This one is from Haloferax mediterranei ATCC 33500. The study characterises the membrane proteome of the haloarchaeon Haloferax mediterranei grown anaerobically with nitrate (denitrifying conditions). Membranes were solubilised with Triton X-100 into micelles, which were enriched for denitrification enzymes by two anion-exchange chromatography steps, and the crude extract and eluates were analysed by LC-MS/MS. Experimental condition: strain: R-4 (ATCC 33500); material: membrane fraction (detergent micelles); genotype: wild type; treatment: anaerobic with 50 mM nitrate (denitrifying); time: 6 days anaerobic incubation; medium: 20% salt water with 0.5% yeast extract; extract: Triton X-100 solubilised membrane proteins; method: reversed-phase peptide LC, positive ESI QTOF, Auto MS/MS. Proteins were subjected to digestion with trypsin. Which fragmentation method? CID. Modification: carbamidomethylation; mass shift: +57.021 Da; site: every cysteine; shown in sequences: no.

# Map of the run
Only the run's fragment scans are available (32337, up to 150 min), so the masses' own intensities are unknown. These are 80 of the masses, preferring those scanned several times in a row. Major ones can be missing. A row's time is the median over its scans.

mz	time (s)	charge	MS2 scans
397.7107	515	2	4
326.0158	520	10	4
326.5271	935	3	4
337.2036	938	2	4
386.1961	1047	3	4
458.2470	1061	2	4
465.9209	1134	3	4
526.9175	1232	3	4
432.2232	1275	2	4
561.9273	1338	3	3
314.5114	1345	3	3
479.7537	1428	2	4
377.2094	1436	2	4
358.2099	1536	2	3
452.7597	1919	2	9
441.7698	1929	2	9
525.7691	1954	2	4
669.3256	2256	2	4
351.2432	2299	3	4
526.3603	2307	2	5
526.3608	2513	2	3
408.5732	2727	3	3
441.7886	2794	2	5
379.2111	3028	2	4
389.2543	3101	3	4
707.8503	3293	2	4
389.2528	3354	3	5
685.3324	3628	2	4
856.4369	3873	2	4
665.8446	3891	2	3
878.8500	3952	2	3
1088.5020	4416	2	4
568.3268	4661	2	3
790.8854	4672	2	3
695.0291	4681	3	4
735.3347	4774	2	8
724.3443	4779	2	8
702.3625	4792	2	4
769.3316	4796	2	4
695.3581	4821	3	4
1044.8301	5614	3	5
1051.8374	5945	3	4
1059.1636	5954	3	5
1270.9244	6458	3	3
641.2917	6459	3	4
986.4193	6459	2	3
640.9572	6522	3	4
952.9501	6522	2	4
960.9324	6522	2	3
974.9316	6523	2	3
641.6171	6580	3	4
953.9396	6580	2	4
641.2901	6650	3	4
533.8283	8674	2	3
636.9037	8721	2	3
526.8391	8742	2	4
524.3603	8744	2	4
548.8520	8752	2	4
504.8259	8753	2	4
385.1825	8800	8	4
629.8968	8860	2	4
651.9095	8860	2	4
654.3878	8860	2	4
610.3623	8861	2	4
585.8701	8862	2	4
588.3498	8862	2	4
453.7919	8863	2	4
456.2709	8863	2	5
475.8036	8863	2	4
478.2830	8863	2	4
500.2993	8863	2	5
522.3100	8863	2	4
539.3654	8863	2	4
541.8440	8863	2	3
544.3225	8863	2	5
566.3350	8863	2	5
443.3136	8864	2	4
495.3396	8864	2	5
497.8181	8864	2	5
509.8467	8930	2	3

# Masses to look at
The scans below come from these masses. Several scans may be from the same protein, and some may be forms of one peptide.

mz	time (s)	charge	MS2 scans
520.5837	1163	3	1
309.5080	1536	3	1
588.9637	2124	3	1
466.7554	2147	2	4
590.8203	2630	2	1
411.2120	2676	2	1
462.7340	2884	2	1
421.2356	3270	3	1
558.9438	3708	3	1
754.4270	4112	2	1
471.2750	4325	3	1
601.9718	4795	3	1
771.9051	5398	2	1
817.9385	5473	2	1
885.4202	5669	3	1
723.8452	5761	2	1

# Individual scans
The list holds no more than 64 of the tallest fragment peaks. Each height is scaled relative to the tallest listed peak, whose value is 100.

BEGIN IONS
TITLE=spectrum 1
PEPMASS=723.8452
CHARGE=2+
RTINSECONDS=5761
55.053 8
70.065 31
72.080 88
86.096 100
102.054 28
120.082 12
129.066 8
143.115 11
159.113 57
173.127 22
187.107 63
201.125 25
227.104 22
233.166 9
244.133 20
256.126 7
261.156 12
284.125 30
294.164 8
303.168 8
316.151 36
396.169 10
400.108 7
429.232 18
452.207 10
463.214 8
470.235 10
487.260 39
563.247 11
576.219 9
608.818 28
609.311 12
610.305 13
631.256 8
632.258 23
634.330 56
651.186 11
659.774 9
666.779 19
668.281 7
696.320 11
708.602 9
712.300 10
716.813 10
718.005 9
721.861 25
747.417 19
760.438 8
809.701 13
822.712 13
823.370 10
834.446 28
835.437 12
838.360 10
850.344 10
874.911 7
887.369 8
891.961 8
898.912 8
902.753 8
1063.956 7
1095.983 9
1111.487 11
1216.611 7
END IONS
Interpretation: no confident match

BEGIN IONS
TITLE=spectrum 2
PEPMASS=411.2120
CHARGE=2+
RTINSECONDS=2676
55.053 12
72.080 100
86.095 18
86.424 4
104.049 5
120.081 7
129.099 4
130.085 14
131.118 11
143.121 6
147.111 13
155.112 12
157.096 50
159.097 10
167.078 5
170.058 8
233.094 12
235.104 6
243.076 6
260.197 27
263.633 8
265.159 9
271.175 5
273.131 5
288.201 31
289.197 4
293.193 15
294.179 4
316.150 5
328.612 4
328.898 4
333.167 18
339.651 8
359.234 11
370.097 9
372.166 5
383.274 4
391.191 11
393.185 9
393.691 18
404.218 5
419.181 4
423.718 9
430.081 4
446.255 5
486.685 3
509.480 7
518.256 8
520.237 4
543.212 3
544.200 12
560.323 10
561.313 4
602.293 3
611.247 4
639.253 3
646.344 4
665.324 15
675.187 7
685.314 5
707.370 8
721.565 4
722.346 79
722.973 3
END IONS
Interpretation: VGFDDLR (prob. 0.85)
Protein: Serine--tRNA ligase (serS, I3R646)
Peaks accounted for:
- 72.080: immonium V
- 86.095: immonium L/I
- 120.081: immonium F
- 157.096: b2
- 271.175: y2-NH3
- 288.201: y2
- 333.167: y5(2+)
- 518.256: y4
- 665.324: y5
- 722.346: y6

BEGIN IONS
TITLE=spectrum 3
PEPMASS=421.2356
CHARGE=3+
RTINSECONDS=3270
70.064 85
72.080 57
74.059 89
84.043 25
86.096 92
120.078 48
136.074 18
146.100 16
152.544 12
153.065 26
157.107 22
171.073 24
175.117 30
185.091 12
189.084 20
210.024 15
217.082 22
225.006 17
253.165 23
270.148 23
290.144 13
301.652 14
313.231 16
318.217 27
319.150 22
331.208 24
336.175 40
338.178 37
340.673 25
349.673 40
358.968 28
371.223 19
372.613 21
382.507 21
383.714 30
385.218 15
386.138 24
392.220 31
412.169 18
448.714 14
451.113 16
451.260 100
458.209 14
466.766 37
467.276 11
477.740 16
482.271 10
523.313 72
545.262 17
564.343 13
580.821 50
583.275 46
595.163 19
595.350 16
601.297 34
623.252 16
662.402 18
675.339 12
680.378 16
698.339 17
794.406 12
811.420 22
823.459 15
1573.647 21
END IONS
Interpretation: TDIRDPLLYR (prob. 0.99)
Protein: Type II secretion system protein (virB11, I3R3D8)
Peaks accounted for:
- 70.064: immonium P
- 74.059: a1
- 86.096: immonium L/I
- 136.074: immonium Y
- 157.107: y1-H2O
- 175.117: y1
- 189.084: a2
- 217.082: b2
- 331.208: y5(2+)
- 338.178: y2
- 340.673: b6-H2O(2+)
- 349.673: b6(2+)
- 385.218: internal DIR
- 451.260: y3
- 466.766: y7(2+)
- 482.271: internal IRDP
- 523.313: y8(2+)
- 564.343: y4
- 580.821: y9(2+)
- 583.275: b5-H2O
- 601.297: b5
- 698.339: b6
- 794.406: b7-NH3
- 811.420: b7

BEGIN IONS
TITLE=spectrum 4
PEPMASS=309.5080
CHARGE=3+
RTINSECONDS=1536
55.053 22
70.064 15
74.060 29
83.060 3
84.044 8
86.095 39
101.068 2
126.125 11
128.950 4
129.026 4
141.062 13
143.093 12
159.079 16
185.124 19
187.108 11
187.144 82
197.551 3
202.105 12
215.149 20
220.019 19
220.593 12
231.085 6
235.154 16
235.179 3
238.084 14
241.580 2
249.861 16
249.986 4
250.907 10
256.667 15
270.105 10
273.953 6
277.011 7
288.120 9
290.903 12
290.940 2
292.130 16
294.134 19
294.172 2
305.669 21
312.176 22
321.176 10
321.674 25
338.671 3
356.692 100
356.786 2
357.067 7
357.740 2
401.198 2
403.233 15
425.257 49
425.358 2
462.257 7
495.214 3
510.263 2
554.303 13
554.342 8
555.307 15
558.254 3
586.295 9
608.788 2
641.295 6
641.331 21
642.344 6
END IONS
Interpretation: TLASELHR (prob. 0.98)
Protein: Uncharacterized protein (HFX_1727, I3R5C3)
Peaks accounted for:
- 74.060: a1
- 84.044: immonium E-H2O
- 86.095: immonium L/I
- 187.144: a2
- 270.105: internal ASE-H2O
- 288.120: internal ASE
- 312.176: y2
- 321.176: y5(2+)
- 356.692: y6(2+)
- 401.198: internal LASE
- 425.257: y3
- 554.303: y4
- 641.331: y5

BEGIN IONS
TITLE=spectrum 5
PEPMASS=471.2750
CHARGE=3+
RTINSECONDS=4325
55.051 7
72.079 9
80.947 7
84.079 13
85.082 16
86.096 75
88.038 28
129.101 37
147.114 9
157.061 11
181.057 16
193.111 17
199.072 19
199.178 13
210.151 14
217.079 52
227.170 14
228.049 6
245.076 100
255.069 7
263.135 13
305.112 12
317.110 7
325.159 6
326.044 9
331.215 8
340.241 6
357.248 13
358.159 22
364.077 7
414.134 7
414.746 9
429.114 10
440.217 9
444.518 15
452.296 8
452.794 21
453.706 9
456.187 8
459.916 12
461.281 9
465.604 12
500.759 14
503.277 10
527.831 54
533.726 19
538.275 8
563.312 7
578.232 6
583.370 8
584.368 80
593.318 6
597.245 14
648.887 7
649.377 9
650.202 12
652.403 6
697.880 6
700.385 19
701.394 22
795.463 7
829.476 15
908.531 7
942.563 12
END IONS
Interpretation: DEILLKDDLPLK (prob. 0.99)
Protein: Serine--tRNA ligase (serS, I3R646)
Peaks accounted for:
- 86.096: immonium L/I
- 88.038: a1
- 129.101: y1-H2O
- 147.114: y1
- 217.079: a2
- 245.076: b2
- 357.248: y3
- 358.159: b3
- 414.746: y7(2+)
- 527.831: y9(2+)
- 584.368: y10(2+)
- 648.887: y11(2+)
- 700.385: y6

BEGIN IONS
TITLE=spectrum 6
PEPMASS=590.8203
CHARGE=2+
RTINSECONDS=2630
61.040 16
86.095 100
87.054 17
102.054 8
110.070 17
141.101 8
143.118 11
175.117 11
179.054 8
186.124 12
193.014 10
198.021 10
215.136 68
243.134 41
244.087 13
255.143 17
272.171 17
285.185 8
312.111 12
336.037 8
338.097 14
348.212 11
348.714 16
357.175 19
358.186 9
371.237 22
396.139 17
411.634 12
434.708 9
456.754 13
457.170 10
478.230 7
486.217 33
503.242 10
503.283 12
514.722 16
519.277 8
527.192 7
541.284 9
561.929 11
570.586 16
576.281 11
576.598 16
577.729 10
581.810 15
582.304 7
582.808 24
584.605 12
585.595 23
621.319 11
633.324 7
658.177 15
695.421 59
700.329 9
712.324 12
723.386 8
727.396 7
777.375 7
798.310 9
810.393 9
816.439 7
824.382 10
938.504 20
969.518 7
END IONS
Interpretation: LENEPINVPR (prob. 0.99)
Protein: Type II secretion system protein (virB11, I3R3D8)
Peaks accounted for:
- 86.095: immonium L/I
- 87.054: immonium N
- 102.054: immonium E
- 175.117: y1
- 215.136: a2
- 243.134: b2
- 255.143: y2-NH3
- 272.171: y2
- 348.212: y6(2+)
- 357.175: b3
- 371.237: y3
- 486.217: b4
- 581.810: p-H2O(2+)
- 582.304: p-NH3(2+)
- 695.421: y6
- 810.393: b7
- 938.504: y8

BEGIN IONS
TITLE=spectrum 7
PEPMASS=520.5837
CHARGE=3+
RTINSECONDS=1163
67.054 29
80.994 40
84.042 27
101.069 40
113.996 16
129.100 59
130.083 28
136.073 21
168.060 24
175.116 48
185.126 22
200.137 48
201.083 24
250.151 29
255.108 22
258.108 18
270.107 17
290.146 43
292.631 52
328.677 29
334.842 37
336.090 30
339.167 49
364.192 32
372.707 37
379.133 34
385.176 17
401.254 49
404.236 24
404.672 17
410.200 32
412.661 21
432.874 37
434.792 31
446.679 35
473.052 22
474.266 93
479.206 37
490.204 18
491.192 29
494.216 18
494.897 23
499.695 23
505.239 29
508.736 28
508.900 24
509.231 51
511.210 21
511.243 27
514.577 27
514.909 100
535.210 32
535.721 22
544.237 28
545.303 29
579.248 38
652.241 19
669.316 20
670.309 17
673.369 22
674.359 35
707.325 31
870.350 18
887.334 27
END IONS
Interpretation: QEGKDEEAQAAIDR (prob. 0.99)
Protein: Serine--tRNA ligase (serS, I3R646)
Peaks accounted for:
- 101.069: a1
- 175.116: y1
- 258.108: b2
- 290.146: y2
- 328.677: y6-NH3(2+)
- 364.192: y7-NH3(2+)
- 372.707: y7(2+)
- 474.266: y4
- 514.577: p-H2O(3+)
- 514.909: p-NH3(3+)
- 545.303: y5
- 579.248: b11(2+)
- 673.369: y6
- 707.325: y13-H2O(2+)
- 870.350: b8-NH3

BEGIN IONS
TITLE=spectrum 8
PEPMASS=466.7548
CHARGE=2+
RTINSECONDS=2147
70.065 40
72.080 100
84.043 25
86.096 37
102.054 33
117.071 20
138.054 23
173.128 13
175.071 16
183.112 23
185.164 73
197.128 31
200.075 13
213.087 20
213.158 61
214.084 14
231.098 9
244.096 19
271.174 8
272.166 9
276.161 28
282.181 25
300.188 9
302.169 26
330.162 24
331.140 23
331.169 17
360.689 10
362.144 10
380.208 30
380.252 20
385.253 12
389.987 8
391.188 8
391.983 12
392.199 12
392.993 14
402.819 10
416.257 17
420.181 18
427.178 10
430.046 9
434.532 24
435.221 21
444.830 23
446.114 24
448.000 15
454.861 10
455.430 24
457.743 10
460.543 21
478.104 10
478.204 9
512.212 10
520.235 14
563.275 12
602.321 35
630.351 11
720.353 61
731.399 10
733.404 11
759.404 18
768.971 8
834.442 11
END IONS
Interpretation: VLSIEDTR (prob. 0.50)
Protein: Type II secretion system protein (virB11, I3R3D8), if the peptide is right
Peaks accounted for:
- 72.080: immonium V
- 84.043: immonium E-H2O
- 86.096: immonium L/I
- 102.054: immonium E
- 185.164: a2
- 213.158: b2
- 276.161: y2
- 282.181: b3-H2O
- 300.188: b3
- 330.162: internal SIE
- 391.188: y3
- 457.743: p-H2O(2+)
- 520.235: y4
- 720.353: y6

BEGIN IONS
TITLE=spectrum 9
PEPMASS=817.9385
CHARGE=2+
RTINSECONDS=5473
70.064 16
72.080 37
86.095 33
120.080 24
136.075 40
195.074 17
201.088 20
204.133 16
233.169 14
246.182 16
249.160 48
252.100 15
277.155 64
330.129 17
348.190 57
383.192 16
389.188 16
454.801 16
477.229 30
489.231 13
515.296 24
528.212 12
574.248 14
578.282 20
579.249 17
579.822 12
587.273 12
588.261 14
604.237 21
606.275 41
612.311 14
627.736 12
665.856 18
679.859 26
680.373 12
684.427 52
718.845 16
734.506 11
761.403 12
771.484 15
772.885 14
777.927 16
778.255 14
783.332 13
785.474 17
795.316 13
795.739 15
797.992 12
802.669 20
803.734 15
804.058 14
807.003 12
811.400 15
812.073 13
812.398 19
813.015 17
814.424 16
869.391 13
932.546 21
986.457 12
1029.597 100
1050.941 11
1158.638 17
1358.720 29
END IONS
Interpretation: LYAEEPFTPIDLVK (prob. 0.99)
Protein: Type II secretion system protein (virB11, I3R3D8)
Peaks accounted for:
- 70.064: immonium P
- 72.080: immonium V
- 86.095: immonium L/I
- 120.080: immonium F
- 136.075: immonium Y
- 201.088: internal AE
- 246.182: y2
- 249.160: a2
- 277.155: b2
- 330.129: internal AEE
- 348.190: b3
- 477.229: b4
- 515.296: y9(2+)
- 578.282: a5
- 579.822: y10(2+)
- 588.261: b5-H2O
- 606.275: b5
- 679.859: y12(2+)
- 684.427: y6
- 761.403: y13(2+)
- 785.474: y7
- 932.546: y8
- 1029.597: y9
- 1158.638: y10
- 1358.720: y12

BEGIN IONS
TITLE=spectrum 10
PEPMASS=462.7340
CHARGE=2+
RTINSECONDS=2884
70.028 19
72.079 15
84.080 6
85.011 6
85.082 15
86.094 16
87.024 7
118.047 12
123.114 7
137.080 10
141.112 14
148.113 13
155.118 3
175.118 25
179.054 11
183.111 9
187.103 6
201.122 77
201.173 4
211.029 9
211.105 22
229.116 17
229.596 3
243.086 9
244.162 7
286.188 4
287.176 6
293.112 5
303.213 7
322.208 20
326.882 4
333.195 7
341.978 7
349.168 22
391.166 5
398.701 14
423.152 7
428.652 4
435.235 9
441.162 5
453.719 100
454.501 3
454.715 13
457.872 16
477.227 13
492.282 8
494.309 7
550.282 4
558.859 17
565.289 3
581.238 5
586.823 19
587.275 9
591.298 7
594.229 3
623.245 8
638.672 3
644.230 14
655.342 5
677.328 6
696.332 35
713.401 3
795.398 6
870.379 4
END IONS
Interpretation: not identified

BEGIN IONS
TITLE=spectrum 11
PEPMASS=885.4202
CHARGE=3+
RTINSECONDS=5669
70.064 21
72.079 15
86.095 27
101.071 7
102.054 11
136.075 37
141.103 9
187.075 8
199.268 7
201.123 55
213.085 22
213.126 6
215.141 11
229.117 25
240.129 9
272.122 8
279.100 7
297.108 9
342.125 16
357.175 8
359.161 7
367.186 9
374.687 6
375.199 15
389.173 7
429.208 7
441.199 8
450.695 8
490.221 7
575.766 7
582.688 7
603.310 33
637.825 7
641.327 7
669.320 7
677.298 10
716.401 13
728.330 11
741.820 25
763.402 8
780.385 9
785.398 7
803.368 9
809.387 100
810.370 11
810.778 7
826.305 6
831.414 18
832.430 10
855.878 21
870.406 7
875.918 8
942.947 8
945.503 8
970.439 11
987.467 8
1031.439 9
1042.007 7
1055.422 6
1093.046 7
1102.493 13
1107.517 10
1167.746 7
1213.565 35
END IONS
Interpretation: DLPDEVTPHYDLGEELDIIDEAR (prob. 0.90)
Protein: Serine--tRNA ligase (serS, I3R646)
Peaks accounted for:
- 70.064: immonium P
- 72.079: immonium V
- 86.095: immonium L/I
- 102.054: immonium E
- 136.075: immonium Y
- 201.123: a2
- 213.085: internal PD
- 229.117: b2
- 375.199: y3
- 441.199: b4
- 490.221: y4
- 603.310: y5
- 669.320: b6
- 716.401: y6
- 831.414: y7
- 855.878: b15(2+)
- 942.947: y16(2+)
- 1107.517: y19(2+)
- 1213.565: y21(2+)

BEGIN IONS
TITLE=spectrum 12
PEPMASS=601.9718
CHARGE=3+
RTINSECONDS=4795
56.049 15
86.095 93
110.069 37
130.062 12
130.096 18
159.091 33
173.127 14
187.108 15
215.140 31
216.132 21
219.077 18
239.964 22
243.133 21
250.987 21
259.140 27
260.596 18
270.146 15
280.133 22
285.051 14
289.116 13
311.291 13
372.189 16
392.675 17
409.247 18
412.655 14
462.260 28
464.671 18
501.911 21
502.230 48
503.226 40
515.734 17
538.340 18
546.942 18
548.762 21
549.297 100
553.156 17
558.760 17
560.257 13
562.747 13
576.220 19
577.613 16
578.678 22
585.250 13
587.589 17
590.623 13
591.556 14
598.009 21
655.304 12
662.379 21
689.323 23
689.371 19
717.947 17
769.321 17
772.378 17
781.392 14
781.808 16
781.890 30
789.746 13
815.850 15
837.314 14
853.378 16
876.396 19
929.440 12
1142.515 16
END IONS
Interpretation: ELALYHDNWLSSVTR (prob. 0.90)
Protein: Type II secretion system protein (virB11, I3R3D8)
Peaks accounted for:
- 86.095: immonium L/I
- 110.069: immonium H
- 159.091: immonium W
- 215.140: a2
- 243.133: b2
- 259.140: y2-NH3
- 409.247: b4-H2O
- 462.260: y4
- 549.297: y5
- 662.379: y6
- 689.323: y11(2+)
- 772.378: y13-H2O(2+)
- 781.392: y13(2+)
- 1142.515: b9

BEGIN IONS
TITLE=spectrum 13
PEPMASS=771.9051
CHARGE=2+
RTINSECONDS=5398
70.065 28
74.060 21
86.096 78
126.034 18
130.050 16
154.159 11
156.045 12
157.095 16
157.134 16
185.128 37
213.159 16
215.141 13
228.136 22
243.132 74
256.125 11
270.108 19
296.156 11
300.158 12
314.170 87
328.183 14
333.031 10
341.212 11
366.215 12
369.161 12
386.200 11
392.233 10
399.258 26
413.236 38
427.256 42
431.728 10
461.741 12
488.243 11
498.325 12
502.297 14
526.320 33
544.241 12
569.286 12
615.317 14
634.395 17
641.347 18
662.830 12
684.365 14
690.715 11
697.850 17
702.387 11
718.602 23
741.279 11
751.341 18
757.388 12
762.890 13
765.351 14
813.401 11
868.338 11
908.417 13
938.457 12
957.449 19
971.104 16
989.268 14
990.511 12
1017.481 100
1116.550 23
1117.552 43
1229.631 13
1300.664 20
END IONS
Interpretation: LEALVDEAAEVLDR (prob. 0.99)
Protein: Serine--tRNA ligase (serS, I3R646)
Peaks accounted for:
- 86.096: immonium L/I
- 157.134: internal AL-CO
- 185.128: internal AL
- 213.159: internal LV
- 215.141: a2
- 243.132: b2
- 296.156: b3-H2O
- 314.170: b3
- 328.183: internal LVD
- 386.200: y3-NH3
- 399.258: a4
- 413.236: internal EALV
- 427.256: b4
- 498.325: a5
- 502.297: y4
- 526.320: b5
- 615.317: y11(2+)
- 641.347: b6
- 684.365: y6-H2O
- 762.890: p-H2O(2+)
- 1017.481: y9
- 1116.550: y10
- 1229.631: y11
- 1300.664: y12

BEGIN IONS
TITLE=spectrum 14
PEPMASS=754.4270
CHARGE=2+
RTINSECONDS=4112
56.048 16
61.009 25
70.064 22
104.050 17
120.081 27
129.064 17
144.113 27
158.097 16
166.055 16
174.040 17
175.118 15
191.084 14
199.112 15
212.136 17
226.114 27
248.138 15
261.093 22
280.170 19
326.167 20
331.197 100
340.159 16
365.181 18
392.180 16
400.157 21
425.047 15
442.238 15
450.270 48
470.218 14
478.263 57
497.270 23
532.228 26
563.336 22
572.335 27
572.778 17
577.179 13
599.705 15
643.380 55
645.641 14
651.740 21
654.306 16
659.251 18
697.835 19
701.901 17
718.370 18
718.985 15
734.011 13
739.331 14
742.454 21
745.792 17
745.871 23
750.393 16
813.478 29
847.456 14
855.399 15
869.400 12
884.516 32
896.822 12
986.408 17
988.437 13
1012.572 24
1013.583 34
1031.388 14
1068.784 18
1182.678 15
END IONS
Interpretation: EPVGIQAAVAGALPSK (prob. 0.99)
Protein: Uncharacterized protein (HFX_0058, I3R0P1)
Peaks accounted for:
- 70.064: immonium P
- 326.167: b3
- 331.197: y3
- 365.181: b4-H2O
- 478.263: b5-H2O
- 563.336: y12(2+)
- 572.335: y6
- 643.380: y7
- 742.454: y8
- 813.478: y9
- 847.456: b9-H2O
- 884.516: y10
- 1012.572: y11
- 1182.678: y13

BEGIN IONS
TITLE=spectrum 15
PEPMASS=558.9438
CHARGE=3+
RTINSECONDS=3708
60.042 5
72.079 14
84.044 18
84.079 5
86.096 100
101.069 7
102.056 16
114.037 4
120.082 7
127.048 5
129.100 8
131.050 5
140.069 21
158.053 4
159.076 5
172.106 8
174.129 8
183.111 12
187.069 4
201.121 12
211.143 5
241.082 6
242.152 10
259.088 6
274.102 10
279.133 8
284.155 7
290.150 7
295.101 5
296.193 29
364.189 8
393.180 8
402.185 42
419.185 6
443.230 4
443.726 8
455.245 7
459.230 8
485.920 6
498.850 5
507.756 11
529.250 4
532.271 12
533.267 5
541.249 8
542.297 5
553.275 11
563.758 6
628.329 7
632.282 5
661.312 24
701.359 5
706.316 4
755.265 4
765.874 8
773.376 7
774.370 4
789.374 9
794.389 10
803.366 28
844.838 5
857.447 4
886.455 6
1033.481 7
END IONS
Interpretation: SGELKEELQELEDR (prob. 0.99)
Protein: Serine--tRNA ligase (serS, I3R646)
Peaks accounted for:
- 84.044: immonium E-H2O
- 84.079: immonium K-NH3
- 86.096: immonium L/I
- 101.069: immonium Q
- 102.056: immonium E
- 127.048: b2-H2O
- 274.102: b3
- 290.150: y2
- 419.185: y3
- 443.726: b8(2+)
- 507.756: b9(2+)
- 532.271: y4
- 553.275: p-NH3(3+)
- 563.758: b10-NH3(2+)
- 661.312: y5
- 701.359: y11(2+)
- 765.874: y12(2+)
- 773.376: b7
- 789.374: y6
- 794.389: y13(2+)
- 886.455: b8

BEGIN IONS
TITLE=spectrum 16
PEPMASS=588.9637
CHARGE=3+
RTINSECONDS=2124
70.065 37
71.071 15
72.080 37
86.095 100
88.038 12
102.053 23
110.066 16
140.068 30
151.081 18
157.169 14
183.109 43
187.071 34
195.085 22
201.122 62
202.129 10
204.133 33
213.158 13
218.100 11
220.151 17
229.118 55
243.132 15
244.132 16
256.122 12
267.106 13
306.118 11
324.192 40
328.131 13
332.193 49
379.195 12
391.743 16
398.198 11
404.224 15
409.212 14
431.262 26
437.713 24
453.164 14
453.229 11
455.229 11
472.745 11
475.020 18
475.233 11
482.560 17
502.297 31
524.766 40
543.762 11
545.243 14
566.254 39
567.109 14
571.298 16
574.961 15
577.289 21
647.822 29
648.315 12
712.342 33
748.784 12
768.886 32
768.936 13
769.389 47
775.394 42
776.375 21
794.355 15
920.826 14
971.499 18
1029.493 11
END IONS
Interpretation: EVIEGHEPVGESAVGAGK (prob. 0.99)
Protein: Serine--tRNA ligase (serS, I3R646)
Peaks accounted for:
- 70.065: immonium P
- 72.080: immonium V
- 86.095: immonium L/I
- 102.053: a1
- 187.071: internal EG
- 201.122: a2
- 204.133: y2
- 213.158: internal VI
- 229.118: b2
- 243.132: internal IE
- 324.192: b3-H2O
- 332.193: y4
- 379.195: y9-H2O(2+)
- 431.262: y5
- 453.229: b4-H2O
- 475.233: y15(3+)
- 502.297: y6
- 647.822: y14(2+)
- 712.342: y15(2+)
- 768.886: y16(2+)
- 769.389: y16(2+) M+1
- 775.394: y9
- 1029.493: b10-H2O

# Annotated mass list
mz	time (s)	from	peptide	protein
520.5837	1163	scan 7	QEGKDEEAQAAIDR	serS
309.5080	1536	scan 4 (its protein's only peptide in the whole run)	TLASELHR	Uncharacterized protein (I3R5C3) (rests on one peptide)
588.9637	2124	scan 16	EVIEGHEPVGESAVGAGK	serS
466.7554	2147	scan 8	VLSIEDTR (uncertain)	virB11, if the peptide is right
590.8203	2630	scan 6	LENEPINVPR	virB11
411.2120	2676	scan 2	VGFDDLR	serS
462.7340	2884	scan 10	unknown	-
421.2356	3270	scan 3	TDIRDPLLYR	virB11
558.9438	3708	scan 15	SGELKEELQELEDR	serS
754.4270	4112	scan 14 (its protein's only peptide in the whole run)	EPVGIQAAVAGALPSK	Uncharacterized protein (I3R0P1) (rests on one peptide)
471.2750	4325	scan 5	DEILLKDDLPLK	serS
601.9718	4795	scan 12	ELALYHDNWLSSVTR	virB11
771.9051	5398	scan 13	LEALVDEAAEVLDR	serS
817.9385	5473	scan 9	LYAEEPFTPIDLVK	virB11
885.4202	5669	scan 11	DLPDEVTPHYDLGEELDIIDEAR	serS
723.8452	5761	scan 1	unknown	-

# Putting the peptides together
- Scans 2, 5, 7, 11, 13, 15 and 16: 7 peptides of Serine--tRNA ligase (serS, I3R646). These scans cover residues 64-91, 129-158, 253-264, 310-323 and 441-458 of its 460 residues.
- Scans 3, 6, 9 and 12: 4 peptides of Type II secretion system protein (virB11, I3R3D8). These scans cover residues 122-131, 272-285, 342-356 and 421-430 of its 564 residues. Scan 8 may belong here too.